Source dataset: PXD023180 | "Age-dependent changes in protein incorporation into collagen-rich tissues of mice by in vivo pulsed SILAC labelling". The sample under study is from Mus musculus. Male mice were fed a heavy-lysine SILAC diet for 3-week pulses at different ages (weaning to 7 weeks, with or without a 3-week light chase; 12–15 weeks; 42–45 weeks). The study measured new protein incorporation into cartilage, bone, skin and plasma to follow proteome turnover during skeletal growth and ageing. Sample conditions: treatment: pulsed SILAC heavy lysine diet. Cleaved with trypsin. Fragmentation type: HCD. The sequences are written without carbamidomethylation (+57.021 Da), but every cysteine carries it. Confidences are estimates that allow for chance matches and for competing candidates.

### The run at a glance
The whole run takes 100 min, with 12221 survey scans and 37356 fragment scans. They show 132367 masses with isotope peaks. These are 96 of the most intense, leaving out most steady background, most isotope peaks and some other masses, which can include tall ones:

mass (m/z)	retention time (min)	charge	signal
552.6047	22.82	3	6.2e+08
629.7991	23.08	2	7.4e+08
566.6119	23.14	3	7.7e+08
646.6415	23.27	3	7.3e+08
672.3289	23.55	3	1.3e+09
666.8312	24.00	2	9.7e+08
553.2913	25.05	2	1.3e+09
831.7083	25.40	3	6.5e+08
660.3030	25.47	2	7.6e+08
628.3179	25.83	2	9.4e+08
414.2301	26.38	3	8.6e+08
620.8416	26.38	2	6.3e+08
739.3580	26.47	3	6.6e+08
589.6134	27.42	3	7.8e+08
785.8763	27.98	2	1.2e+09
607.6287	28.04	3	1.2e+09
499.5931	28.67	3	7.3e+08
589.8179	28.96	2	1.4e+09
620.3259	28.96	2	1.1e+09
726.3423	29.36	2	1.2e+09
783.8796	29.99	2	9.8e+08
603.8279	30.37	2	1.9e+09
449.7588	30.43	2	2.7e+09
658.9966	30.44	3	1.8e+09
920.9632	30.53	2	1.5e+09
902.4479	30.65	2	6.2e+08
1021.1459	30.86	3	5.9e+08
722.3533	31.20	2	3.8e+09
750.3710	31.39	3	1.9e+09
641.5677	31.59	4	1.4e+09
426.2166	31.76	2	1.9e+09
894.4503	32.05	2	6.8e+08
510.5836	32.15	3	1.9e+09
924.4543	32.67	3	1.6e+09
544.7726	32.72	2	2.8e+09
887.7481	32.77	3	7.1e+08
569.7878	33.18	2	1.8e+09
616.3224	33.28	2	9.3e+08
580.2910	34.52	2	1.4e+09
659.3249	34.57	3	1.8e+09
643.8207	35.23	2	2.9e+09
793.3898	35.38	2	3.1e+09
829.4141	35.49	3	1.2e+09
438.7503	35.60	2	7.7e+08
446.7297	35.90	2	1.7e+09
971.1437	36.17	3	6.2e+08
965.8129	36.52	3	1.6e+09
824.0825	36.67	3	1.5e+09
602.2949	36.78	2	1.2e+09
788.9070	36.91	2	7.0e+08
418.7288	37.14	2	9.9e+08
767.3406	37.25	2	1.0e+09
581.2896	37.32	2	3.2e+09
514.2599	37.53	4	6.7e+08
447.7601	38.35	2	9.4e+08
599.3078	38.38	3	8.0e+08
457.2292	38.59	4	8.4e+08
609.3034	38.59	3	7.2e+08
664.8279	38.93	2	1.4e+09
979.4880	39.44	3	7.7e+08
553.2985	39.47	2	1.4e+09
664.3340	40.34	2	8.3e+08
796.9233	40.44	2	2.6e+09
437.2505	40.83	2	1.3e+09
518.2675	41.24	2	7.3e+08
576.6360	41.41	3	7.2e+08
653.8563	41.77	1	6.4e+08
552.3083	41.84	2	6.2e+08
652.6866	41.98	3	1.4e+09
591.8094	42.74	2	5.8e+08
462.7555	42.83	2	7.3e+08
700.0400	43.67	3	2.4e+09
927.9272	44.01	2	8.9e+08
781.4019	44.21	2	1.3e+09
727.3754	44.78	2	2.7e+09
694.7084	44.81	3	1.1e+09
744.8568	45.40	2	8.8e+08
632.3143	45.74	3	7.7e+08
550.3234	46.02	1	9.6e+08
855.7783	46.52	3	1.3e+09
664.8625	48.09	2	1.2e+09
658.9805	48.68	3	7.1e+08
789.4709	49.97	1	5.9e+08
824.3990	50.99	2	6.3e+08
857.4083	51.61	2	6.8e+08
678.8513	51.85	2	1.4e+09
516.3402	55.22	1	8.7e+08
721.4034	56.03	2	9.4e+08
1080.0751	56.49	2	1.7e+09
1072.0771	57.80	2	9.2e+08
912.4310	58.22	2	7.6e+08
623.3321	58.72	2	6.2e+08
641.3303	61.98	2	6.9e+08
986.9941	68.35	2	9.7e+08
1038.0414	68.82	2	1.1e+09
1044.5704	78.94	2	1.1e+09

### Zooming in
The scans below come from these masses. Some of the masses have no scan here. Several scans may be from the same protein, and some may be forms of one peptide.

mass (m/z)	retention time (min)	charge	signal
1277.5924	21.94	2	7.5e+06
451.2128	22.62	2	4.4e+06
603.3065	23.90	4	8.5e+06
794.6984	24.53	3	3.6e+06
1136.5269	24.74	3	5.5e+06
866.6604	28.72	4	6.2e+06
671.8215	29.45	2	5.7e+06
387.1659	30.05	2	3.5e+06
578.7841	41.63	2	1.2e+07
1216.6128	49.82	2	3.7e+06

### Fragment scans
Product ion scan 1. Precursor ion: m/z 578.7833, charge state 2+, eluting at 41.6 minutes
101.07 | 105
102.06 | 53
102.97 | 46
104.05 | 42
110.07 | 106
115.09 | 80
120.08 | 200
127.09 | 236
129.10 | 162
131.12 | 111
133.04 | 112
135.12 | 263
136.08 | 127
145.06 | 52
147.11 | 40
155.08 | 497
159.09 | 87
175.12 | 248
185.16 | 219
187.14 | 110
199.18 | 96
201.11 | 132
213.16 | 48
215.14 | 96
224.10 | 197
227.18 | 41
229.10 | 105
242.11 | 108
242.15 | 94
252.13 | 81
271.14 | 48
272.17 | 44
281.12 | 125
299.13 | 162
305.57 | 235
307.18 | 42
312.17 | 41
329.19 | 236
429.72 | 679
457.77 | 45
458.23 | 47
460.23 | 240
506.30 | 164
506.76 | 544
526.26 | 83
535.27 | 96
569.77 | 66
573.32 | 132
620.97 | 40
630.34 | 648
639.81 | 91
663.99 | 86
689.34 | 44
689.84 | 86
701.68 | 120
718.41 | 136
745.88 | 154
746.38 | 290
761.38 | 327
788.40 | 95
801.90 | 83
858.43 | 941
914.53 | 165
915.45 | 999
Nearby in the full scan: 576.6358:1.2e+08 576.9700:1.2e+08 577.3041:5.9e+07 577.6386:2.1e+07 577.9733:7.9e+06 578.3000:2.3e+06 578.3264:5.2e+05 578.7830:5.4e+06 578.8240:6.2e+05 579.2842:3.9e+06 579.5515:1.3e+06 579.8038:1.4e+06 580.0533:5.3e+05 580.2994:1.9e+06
Interpretation: SGPGPMGLMGPR
How sure: confident, 99%
Protein: Collagen alpha-2(I) chain (Col1a2, Q01149)
Ion assignments:
101.07 | 105 ?
102.06 | 53 ?
102.97 | 46 ?
104.05 | 42 imm. M
110.07 | 106 ?
115.09 | 80 ?
120.08 | 200 ?
127.09 | 236 int(GP-CO)
129.10 | 162 ?
131.12 | 111 ?
133.04 | 112 ?
135.12 | 263 ?
136.08 | 127 ?
145.06 | 52 b(2)
147.11 | 40 ?
155.08 | 497 int(GP)
159.09 | 87 ?
175.12 | 248 y(1)
185.16 | 219 ?
187.14 | 110 ?
199.18 | 96 ?
201.11 | 132 int(PM-CO)
213.16 | 48 ?
215.14 | 96 ?
224.10 | 197 b(3)-H2O
227.18 | 41 ?
229.10 | 105 int(PM)
242.11 | 108 b(3)
242.15 | 94 ?
252.13 | 81 int(PGP)
271.14 | 48 a(4)
272.17 | 44 y(2)
281.12 | 125 b(4)-H2O
299.13 | 162 b(4)
305.57 | 235 ?
307.18 | 42 ?
312.17 | 41 y(3)-NH3
329.19 | 236 y(3)
429.72 | 679 y(8)²⁺
457.77 | 45 ?
458.23 | 47 y(9)²⁺
460.23 | 240 y(4)
506.30 | 164 ?
506.76 | 544 y(10)²⁺
526.26 | 83 ?
535.27 | 96 y(11)²⁺
569.77 | 66 precursor-H2O²⁺
573.32 | 132 y(5)
620.97 | 40 ?
630.34 | 648 y(6)
639.81 | 91 ?
663.99 | 86 ?
689.34 | 44 ?
689.84 | 86 ?
701.68 | 120 ?
718.41 | 136 ?
745.88 | 154 ?
746.38 | 290 ?
761.38 | 327 y(7)
788.40 | 95 ?
801.90 | 83 ?
858.43 | 941 y(8)
914.53 | 165 ?
915.45 | 999 y(9)

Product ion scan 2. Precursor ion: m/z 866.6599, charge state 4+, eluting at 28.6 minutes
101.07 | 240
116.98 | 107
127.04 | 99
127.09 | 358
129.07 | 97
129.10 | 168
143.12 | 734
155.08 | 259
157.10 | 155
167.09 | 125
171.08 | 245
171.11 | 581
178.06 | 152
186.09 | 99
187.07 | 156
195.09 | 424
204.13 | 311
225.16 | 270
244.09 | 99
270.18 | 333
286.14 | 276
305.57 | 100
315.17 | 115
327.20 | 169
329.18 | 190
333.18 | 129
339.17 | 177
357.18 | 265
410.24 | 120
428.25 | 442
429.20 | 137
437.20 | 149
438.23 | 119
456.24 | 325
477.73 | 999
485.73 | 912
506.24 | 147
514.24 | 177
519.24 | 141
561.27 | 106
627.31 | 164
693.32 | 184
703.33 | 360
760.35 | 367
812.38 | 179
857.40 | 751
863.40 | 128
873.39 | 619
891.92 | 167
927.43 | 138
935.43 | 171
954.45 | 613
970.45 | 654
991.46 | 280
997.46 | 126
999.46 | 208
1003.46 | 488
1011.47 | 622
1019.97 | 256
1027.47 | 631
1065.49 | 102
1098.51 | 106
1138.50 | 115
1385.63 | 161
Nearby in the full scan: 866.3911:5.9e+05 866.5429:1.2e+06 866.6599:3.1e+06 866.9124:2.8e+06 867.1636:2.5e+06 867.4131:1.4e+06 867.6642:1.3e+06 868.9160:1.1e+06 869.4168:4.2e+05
Interpretation: GLVGEP(ox)GP(ox)AGSKGESGNKGEPGSVGAQGPP(ox)GPSGEEGK
How sure: unlikely, 25%
Could also be: GLVGEP(ox)GPAGSKGESGNKGEP(ox)GSVGAQGPP(ox)GPSGEEGK - unlikely, 5%; another sequence or form - likely, 70%
The doubt is over which residue is modified.
Protein: Collagen alpha-2(I) chain (Col1a2, Q01149), if the peptide is right
Ion assignments for the leading candidate:
101.07 | 240 imm. Q
116.98 | 107 ?
127.04 | 99 ?
127.09 | 358 int(PG-CO)
129.07 | 97 int(AG)
129.10 | 168 y(1)-H2O
143.12 | 734 a(2)
155.08 | 259 int(PG)
157.10 | 155 int(VG)
167.09 | 125 y(3)²⁺
171.08 | 245 int(P(ox)G)
171.11 | 581 b(2)
178.06 | 152 ?
186.09 | 99 int(QG)
187.07 | 156 int(GE)
195.09 | 424 ?
204.13 | 311 y(2)
225.16 | 270 ?
244.09 | 99 ?
270.18 | 333 b(3)
286.14 | 276 int(VGE)
305.57 | 100 ?
315.17 | 115 y(3)-H2O
327.20 | 169 b(4)
329.18 | 190 ?
333.18 | 129 y(3)
339.17 | 177 ?
357.18 | 265 ?
410.24 | 120 ?
428.25 | 442 a(5)
429.20 | 137 ?
437.20 | 149 y(9)²⁺
438.23 | 119 b(5)-H2O
456.24 | 325 b(5)
477.73 | 999 ?
485.73 | 912 y(10)²⁺
506.24 | 147 ?
514.24 | 177 y(11)²⁺
519.24 | 141 y(5)
561.27 | 106 ?
627.31 | 164 ?
693.32 | 184 ?
703.33 | 360 y(7)
760.35 | 367 y(8)
812.38 | 179 y(18)²⁺
857.40 | 751 ?
863.40 | 128 ?
873.39 | 619 y(9)
891.92 | 167 ?
927.43 | 138 ?
935.43 | 171 ?
954.45 | 613 b(11)
970.45 | 654 y(10)
991.46 | 280 ?
997.46 | 126 ?
999.46 | 208 ?
1003.46 | 488 y(33)³⁺
1011.47 | 622 ?
1019.97 | 256 ?
1027.47 | 631 y(11)
1065.49 | 102 y(35)³⁺
1098.51 | 106 y(24)²⁺
1138.50 | 115 y(12)-NH3
1385.63 | 161 ?

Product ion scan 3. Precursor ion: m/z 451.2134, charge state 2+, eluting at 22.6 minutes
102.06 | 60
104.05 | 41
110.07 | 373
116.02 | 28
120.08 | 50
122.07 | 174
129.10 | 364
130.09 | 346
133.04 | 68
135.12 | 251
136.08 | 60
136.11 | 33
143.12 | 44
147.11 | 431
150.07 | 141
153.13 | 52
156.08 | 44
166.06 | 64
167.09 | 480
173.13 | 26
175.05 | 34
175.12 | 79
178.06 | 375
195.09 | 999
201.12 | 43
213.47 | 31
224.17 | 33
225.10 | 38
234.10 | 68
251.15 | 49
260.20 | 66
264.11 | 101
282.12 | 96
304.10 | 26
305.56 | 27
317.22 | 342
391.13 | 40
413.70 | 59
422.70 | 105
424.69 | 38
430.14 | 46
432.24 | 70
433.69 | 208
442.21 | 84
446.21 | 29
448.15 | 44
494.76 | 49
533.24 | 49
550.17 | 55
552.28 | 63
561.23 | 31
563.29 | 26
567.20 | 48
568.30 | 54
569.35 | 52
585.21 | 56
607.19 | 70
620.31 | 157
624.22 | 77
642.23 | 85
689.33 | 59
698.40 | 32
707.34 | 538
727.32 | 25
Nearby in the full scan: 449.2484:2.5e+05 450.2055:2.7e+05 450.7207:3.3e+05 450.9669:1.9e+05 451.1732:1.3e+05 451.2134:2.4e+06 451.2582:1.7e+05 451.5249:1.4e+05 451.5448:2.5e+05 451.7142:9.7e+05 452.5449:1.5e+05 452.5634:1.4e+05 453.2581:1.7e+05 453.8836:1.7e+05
Interpretation: GHSGMDGLK
How sure: confident, 99%
Protein: Collagen alpha-2(I) chain (Col1a2, Q01149)
Ion assignments:
102.06 | 60 ?
104.05 | 41 imm. M
110.07 | 373 imm. H
116.02 | 28 ?
120.08 | 50 ?
122.07 | 174 ?
129.10 | 364 y(1)-H2O
130.09 | 346 y(1)-NH3
133.04 | 68 ?
135.12 | 251 ?
136.08 | 60 ?
136.11 | 33 ?
143.12 | 44 ?
147.11 | 431 y(1)
150.07 | 141 ?
153.13 | 52 ?
156.08 | 44 ?
166.06 | 64 ?
167.09 | 480 a(2)
173.13 | 26 ?
175.05 | 34 ?
175.12 | 79 ?
178.06 | 375 ?
195.09 | 999 b(2)
201.12 | 43 ?
213.47 | 31 ?
224.17 | 33 ?
225.10 | 38 int(HS)
234.10 | 68 ?
251.15 | 49 ?
260.20 | 66 y(2)
264.11 | 101 b(3)-H2O
282.12 | 96 b(3)
304.10 | 26 int(GMD)
305.56 | 27 ?
317.22 | 342 y(3)
391.13 | 40 int(SGMD)
413.70 | 59 y(8)-H2O²⁺
422.70 | 105 y(8)²⁺
424.69 | 38 ?
430.14 | 46 ?
432.24 | 70 y(4)
433.69 | 208 ?
442.21 | 84 precursor-H2O²⁺
446.21 | 29 ?
448.15 | 44 ?
494.76 | 49 ?
533.24 | 49 ?
550.17 | 55 ?
552.28 | 63 ?
561.23 | 31 ?
563.29 | 26 y(5)
567.20 | 48 b(6)-H2O
568.30 | 54 ?
569.35 | 52 ?
585.21 | 56 b(6)
607.19 | 70 ?
620.31 | 157 y(6)
624.22 | 77 b(7)-H2O
642.23 | 85 b(7)
689.33 | 59 y(7)-H2O
698.40 | 32 ?
707.34 | 538 y(7)
727.32 | 25 ?

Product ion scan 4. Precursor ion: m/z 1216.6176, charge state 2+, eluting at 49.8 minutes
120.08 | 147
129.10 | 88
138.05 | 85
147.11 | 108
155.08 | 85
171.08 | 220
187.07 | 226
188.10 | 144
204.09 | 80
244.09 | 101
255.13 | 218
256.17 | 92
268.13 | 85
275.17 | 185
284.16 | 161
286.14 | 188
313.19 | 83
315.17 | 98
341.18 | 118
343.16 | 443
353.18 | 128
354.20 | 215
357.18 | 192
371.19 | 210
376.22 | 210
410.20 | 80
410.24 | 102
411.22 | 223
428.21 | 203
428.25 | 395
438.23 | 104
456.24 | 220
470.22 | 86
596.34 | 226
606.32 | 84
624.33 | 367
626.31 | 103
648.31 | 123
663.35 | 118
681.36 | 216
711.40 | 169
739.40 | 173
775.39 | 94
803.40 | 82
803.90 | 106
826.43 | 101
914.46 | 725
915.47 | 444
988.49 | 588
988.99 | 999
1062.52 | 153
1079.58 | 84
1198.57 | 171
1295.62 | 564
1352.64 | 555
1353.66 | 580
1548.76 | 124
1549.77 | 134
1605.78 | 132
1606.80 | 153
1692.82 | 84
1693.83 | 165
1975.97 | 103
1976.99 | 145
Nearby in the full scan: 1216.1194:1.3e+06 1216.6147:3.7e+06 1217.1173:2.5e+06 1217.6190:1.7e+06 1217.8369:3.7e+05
Interpretation: GEVGLP(ox)GLSGPVGPP(ox)GNPGTNGLTGAK
How sure: unlikely, 35%
Could also be: another sequence or form - likely, 65%
Protein: Collagen alpha-2(I) chain (Col1a2, Q01149), if the peptide is right
Ion assignments:
120.08 | 147 ?
129.10 | 88 y(1)-H2O
138.05 | 85 ?
147.11 | 108 y(1)
155.08 | 85 ?
171.08 | 220 ?
187.07 | 226 b(2)
188.10 | 144 ?
204.09 | 80 ?
244.09 | 101 ?
255.13 | 218 ?
256.17 | 92 ?
268.13 | 85 b(3)-H2O
275.17 | 185 y(3)
284.16 | 161 int(GLP(ox))
286.14 | 188 b(3)
313.19 | 83 ?
315.17 | 98 a(4)
341.18 | 118 int(GLP(ox)G)
343.16 | 443 b(4)
353.18 | 128 ?
354.20 | 215 ?
357.18 | 192 ?
371.19 | 210 int(P(ox)GLS)
376.22 | 210 y(4)
410.20 | 80 ?
410.24 | 102 ?
411.22 | 223 ?
428.21 | 203 int(P(ox)GLSG)
428.25 | 395 a(5)
438.23 | 104 b(5)-H2O
456.24 | 220 b(5)
470.22 | 86 ?
596.34 | 226 ?
606.32 | 84 ?
624.33 | 367 ?
626.31 | 103 b(7)
648.31 | 123 ?
663.35 | 118 ?
681.36 | 216 ?
711.40 | 169 a(8)
739.40 | 173 b(8)
775.39 | 94 y(17)²⁺
803.40 | 82 ?
803.90 | 106 y(18)²⁺
826.43 | 101 b(9)
914.46 | 725 ?
915.47 | 444 y(10)
988.49 | 588 ?
988.99 | 999 y(22)²⁺
1062.52 | 153 ?
1079.58 | 84 b(12)
1198.57 | 171 ?
1295.62 | 564 ?
1352.64 | 555 ?
1353.66 | 580 y(15)
1548.76 | 124 ?
1549.77 | 134 y(17)
1605.78 | 132 ?
1606.80 | 153 y(18)
1692.82 | 84 ?
1693.83 | 165 y(19)
1975.97 | 103 ?
1976.99 | 145 y(22)

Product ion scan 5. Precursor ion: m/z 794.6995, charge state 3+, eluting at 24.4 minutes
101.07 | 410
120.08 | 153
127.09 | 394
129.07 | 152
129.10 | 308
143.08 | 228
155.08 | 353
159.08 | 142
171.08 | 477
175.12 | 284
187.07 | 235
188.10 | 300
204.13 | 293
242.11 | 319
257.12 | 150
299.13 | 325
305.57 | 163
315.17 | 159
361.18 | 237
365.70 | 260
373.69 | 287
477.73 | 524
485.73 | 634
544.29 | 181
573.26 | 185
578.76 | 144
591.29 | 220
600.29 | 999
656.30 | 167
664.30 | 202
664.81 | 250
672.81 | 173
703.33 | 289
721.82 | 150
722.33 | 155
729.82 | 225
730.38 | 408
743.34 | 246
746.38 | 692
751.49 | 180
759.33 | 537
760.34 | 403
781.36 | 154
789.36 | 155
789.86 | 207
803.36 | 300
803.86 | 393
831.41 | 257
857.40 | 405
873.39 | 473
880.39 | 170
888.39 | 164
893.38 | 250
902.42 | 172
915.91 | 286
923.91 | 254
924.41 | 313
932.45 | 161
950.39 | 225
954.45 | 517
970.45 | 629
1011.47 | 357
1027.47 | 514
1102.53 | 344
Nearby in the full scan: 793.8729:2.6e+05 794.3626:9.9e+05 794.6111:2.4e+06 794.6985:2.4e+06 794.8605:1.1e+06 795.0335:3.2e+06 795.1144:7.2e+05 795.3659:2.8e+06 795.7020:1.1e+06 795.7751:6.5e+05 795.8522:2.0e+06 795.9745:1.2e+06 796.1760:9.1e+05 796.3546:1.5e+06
Interpretation: GESGNKGEPGSVGAQGPP(ox)GPSGEEGK
How sure: unlikely, 30%
Could also be: another sequence or form - likely, 70%
Protein: Collagen alpha-2(I) chain (Col1a2, Q01149), if the peptide is right
Ion assignments:
101.07 | 410 imm. Q
120.08 | 153 ?
127.09 | 394 ?
129.07 | 152 ?
129.10 | 308 y(1)-H2O
143.08 | 228 ?
155.08 | 353 ?
159.08 | 142 a(2)
171.08 | 477 ?
175.12 | 284 ?
187.07 | 235 b(2)
188.10 | 300 ?
204.13 | 293 y(2)
242.11 | 319 int(PGS)
257.12 | 150 int(GAQ)
299.13 | 325 int(GPSG)
305.57 | 163 ?
315.17 | 159 y(3)-H2O
361.18 | 237 ?
365.70 | 260 ?
373.69 | 287 ?
477.73 | 524 ?
485.73 | 634 y(10)²⁺
544.29 | 181 ?
573.26 | 185 b(6)
578.76 | 144 b(13)²⁺
591.29 | 220 ?
600.29 | 999 ?
656.30 | 167 ?
664.30 | 202 ?
664.81 | 250 ?
672.81 | 173 ?
703.33 | 289 y(7)
721.82 | 150 ?
722.33 | 155 ?
729.82 | 225 ?
730.38 | 408 ?
743.34 | 246 ?
746.38 | 692 ?
751.49 | 180 ?
759.33 | 537 b(8)
760.34 | 403 y(8)
781.36 | 154 ?
789.36 | 155 ?
789.86 | 207 ?
803.36 | 300 b(18)-NH3²⁺
803.86 | 393 b(18)-NH3²⁺ M+1
831.41 | 257 ?
857.40 | 405 ?
873.39 | 473 y(9)
880.39 | 170 b(20)-NH3²⁺
888.39 | 164 ?
893.38 | 250 ?
902.42 | 172 ?
915.91 | 286 ?
923.91 | 254 b(21)-NH3²⁺
924.41 | 313 b(21)-NH3²⁺ M+1
932.45 | 161 ?
950.39 | 225 ?
954.45 | 517 ?
970.45 | 629 y(10)
1011.47 | 357 ?
1027.47 | 514 y(11)
1102.53 | 344 ?

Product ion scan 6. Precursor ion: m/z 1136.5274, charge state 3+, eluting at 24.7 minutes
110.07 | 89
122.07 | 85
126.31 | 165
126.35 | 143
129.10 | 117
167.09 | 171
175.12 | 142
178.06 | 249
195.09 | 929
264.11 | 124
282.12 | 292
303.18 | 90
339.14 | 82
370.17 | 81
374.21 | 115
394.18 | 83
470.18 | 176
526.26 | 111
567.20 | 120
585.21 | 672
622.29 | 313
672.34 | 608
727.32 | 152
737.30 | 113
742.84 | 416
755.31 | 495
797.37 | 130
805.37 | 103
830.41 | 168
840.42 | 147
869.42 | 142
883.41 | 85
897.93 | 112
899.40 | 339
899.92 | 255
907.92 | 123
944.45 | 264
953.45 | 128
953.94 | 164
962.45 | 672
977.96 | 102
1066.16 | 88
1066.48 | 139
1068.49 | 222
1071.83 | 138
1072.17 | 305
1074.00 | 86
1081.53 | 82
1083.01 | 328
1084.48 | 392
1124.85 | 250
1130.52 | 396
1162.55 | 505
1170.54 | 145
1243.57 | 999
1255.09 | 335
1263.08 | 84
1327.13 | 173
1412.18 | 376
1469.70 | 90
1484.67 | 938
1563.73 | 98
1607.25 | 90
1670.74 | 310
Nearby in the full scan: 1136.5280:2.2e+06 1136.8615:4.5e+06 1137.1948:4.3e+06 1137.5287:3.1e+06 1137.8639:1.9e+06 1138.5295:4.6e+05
Interpretation: GHSGM(ox)DGLKGQP(ox)GAQGVKGEP(ox)GAP(ox)GENGTP(ox)GQAGAR
How sure: likely, 70%
Could also be: another sequence or form - unlikely, 30%
Protein: Collagen alpha-2(I) chain (Col1a2, Q01149), if the peptide is right
Ion assignments:
110.07 | 89 imm. H
122.07 | 85 ?
126.31 | 165 ?
126.35 | 143 ?
129.10 | 117 ?
167.09 | 171 a(2)
175.12 | 142 y(1)
178.06 | 249 ?
195.09 | 929 b(2)
264.11 | 124 b(3)-H2O
282.12 | 292 b(3)
303.18 | 90 y(3)
339.14 | 82 b(4)
370.17 | 81 int(QP(ox)GA)
374.21 | 115 y(4)
394.18 | 83 ?
470.18 | 176 ?
526.26 | 111 int(P(ox)GAQGV)
567.20 | 120 ?
585.21 | 672 ?
622.29 | 313 y(13)²⁺
672.34 | 608 y(7)
727.32 | 152 ?
737.30 | 113 ?
742.84 | 416 y(16)²⁺
755.31 | 495 ?
797.37 | 130 ?
805.37 | 103 b(17)²⁺
830.41 | 168 y(9)
840.42 | 147 ?
869.42 | 142 b(18)²⁺
883.41 | 85 ?
897.93 | 112 b(19)²⁺
899.40 | 339 b(9)
899.92 | 255 y(19)²⁺
907.92 | 123 ?
944.45 | 264 y(10)
953.45 | 128 b(20)-H2O²⁺
953.94 | 164 b(20)-NH3²⁺
962.45 | 672 b(20)²⁺
977.96 | 102 y(21)²⁺
1066.16 | 88 ?
1066.48 | 139 b(11)-H2O
1068.49 | 222 ?
1071.83 | 138 y(34)³⁺
1072.17 | 305 y(34)³⁺ M+1
1074.00 | 86 b(23)-H2O²⁺
1081.53 | 82 ?
1083.01 | 328 b(23)²⁺
1084.48 | 392 b(11)
1124.85 | 250 ?
1130.52 | 396 y(12)
1162.55 | 505 y(25)²⁺
1170.54 | 145 ?
1243.57 | 999 y(13)
1255.09 | 335 y(27)²⁺
1263.08 | 84 ?
1327.13 | 173 ?
1412.18 | 376 ?
1469.70 | 90 ?
1484.67 | 938 y(16)
1563.73 | 98 y(33)²⁺
1607.25 | 90 y(34)²⁺
1670.74 | 310 y(18)

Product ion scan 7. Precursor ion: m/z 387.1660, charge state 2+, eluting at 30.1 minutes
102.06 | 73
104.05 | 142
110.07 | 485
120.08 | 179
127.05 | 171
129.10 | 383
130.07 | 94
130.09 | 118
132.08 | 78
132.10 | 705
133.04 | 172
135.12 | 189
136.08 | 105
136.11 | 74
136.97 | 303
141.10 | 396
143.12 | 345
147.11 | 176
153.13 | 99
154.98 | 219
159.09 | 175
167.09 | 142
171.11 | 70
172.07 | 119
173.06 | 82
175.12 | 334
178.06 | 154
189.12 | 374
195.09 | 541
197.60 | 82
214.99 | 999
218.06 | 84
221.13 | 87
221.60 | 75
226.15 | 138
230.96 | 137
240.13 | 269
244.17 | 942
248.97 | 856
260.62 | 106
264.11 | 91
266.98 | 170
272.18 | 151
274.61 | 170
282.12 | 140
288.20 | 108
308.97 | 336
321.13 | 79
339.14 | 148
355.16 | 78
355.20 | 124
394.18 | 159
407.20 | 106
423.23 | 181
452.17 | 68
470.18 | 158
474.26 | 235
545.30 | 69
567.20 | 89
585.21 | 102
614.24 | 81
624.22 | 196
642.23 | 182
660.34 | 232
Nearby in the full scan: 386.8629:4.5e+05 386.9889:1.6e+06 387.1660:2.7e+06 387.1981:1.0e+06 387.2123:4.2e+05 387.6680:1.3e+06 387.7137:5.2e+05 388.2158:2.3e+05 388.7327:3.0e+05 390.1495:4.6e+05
Relative to scan 3, the neutral mass is about 128.09 Da lighter. The peaks in common include scan 3's b(2), b(3), b(6) and b(7). Shifted by that mass: scan 3's y(2) to 132.10 (y(1) here), y(3) to 189.12 (y(2) here).
Interpretation: GHSGMDGL
How sure: confident, 99%
Protein: Collagen alpha-2(I) chain (Col1a2, Q01149)
Ion assignments:
102.06 | 73 ?
104.05 | 142 imm. M
110.07 | 485 imm. H
120.08 | 179 ?
127.05 | 171 ?
129.10 | 383 ?
130.07 | 94 ?
130.09 | 118 ?
132.08 | 78 ?
132.10 | 705 y(1)
133.04 | 172 ?
135.12 | 189 ?
136.08 | 105 ?
136.11 | 74 ?
136.97 | 303 ?
141.10 | 396 ?
143.12 | 345 ?
147.11 | 176 ?
153.13 | 99 ?
154.98 | 219 ?
159.09 | 175 ?
167.09 | 142 a(2)
171.11 | 70 y(2)-H2O
172.07 | 119 ?
173.06 | 82 ?
175.12 | 334 ?
178.06 | 154 ?
189.12 | 374 y(2)
195.09 | 541 b(2)
197.60 | 82 ?
214.99 | 999 ?
218.06 | 84 ?
221.13 | 87 ?
221.60 | 75 ?
226.15 | 138 ?
230.96 | 137 ?
240.13 | 269 ?
244.17 | 942 ?
248.97 | 856 ?
260.62 | 106 ?
264.11 | 91 b(3)-H2O
266.98 | 170 ?
272.18 | 151 ?
274.61 | 170 ?
282.12 | 140 b(3)
288.20 | 108 ?
308.97 | 336 ?
321.13 | 79 b(4)-H2O
339.14 | 148 b(4)
355.16 | 78 ?
355.20 | 124 ?
394.18 | 159 ?
407.20 | 106 ?
423.23 | 181 ?
452.17 | 68 b(5)-H2O
470.18 | 158 b(5)
474.26 | 235 ?
545.30 | 69 ?
567.20 | 89 b(6)-H2O
585.21 | 102 b(6)
614.24 | 81 a(7)
624.22 | 196 b(7)-H2O
642.23 | 182 b(7)
660.34 | 232 ?

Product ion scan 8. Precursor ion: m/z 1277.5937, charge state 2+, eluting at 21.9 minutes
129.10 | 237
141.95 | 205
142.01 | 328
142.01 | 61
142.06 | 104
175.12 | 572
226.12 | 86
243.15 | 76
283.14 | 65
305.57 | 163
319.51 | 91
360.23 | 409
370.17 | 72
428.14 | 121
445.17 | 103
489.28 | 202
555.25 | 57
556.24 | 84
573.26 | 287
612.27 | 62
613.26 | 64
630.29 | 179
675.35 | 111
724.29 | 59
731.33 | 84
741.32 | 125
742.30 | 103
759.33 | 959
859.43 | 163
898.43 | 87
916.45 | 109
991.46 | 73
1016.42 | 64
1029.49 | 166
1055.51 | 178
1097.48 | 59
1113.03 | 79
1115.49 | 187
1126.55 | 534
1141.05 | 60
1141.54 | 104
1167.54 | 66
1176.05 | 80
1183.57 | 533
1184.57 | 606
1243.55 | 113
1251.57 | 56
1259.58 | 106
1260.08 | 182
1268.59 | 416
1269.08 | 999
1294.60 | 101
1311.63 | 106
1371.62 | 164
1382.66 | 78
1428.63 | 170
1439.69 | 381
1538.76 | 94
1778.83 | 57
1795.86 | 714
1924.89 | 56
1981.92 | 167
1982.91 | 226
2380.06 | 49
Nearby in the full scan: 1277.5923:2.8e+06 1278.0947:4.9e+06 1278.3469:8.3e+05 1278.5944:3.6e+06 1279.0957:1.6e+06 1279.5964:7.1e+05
Interpretation: GESGNKGEP(ox)GSVGAQGPP(ox)GPSGEEGKR
How sure: likely, 70%
Could also be: another sequence or form - unlikely, 30%
Protein: Collagen alpha-2(I) chain (Col1a2, Q01149), if the peptide is right
Ion assignments:
129.10 | 237 ?
141.95 | 205 ?
142.01 | 328 ?
142.01 | 61 ?
142.06 | 104 ?
175.12 | 572 y(1)
226.12 | 86 ?
243.15 | 76 int(NK)
283.14 | 65 int(QGP)
305.57 | 163 ?
319.51 | 91 ?
360.23 | 409 y(3)
370.17 | 72 ?
428.14 | 121 b(5)-NH3
445.17 | 103 b(5)
489.28 | 202 y(4)
555.25 | 57 b(6)-H2O
556.24 | 84 b(6)-NH3
573.26 | 287 b(6)
612.27 | 62 b(7)-H2O
613.26 | 64 b(7)-NH3
630.29 | 179 b(7)
675.35 | 111 y(6)
724.29 | 59 ?
731.33 | 84 a(8)
741.32 | 125 b(8)-H2O
742.30 | 103 b(8)-NH3
759.33 | 959 b(8)
859.43 | 163 y(8)
898.43 | 87 y(19)²⁺
916.45 | 109 y(9)
991.46 | 73 y(21)²⁺
1016.42 | 64 b(11)
1029.49 | 166 y(10)
1055.51 | 178 y(22)²⁺
1097.48 | 59 b(12)-H2O
1113.03 | 79 ?
1115.49 | 187 b(12)
1126.55 | 534 y(11)
1141.05 | 60 y(24)²⁺
1141.54 | 104 ?
1167.54 | 66 ?
1176.05 | 80 y(25)-NH3²⁺
1183.57 | 533 y(12)
1184.57 | 606 y(25)²⁺
1243.55 | 113 b(14)
1251.57 | 56 ?
1259.58 | 106 ?
1260.08 | 182 ?
1268.59 | 416 precursor-H2O²⁺
1269.08 | 999 precursor-NH3²⁺
1294.60 | 101 y(13)-NH3
1311.63 | 106 y(13)
1371.62 | 164 b(15)
1382.66 | 78 y(14)
1428.63 | 170 b(16)
1439.69 | 381 y(15)
1538.76 | 94 y(16)
1778.83 | 57 y(19)-NH3
1795.86 | 714 y(19)
1924.89 | 56 y(20)
1981.92 | 167 y(21)
1982.91 | 226 y(21) M+1
2380.06 | 49 b(26)

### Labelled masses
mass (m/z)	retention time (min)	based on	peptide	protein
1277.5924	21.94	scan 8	GESGNKGEP(ox)GSVGAQGPP(ox)GPSGEEGKR (uncertain)	Col1a2, if the peptide is right
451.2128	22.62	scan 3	GHSGMDGLK	Col1a2
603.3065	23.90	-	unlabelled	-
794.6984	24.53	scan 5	GESGNKGEPGSVGAQGPP(ox)GPSGEEGK (only a guess)	Col1a2, if the peptide is right
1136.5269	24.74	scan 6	GHSGM(ox)DGLKGQP(ox)GAQGVKGEP(ox)GAP(ox)GENGTP(ox)GQAGAR (uncertain)	Col1a2, if the peptide is right
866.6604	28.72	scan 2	GLVGEP(ox)GP(ox)AGSKGESGNKGEPGSVGAQGPP(ox)GPSGEEGK (only a guess)	Col1a2, if the peptide is right
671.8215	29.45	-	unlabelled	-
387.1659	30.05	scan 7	GHSGMDGL	Col1a2
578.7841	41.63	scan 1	SGPGPMGLMGPR	Col1a2
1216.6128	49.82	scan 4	GEVGLP(ox)GLSGPVGPP(ox)GNPGTNGLTGAK (only a guess)	Col1a2, if the peptide is right

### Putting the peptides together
- Scans 1, 3 and 7: 3 peptides of Collagen alpha-2(I) chain (Col1a2, Q01149). These scans cover residues 94-105 and 187-195 of its 1372 residues. Scans 2, 4, 5, 6 and 8 may belong here too.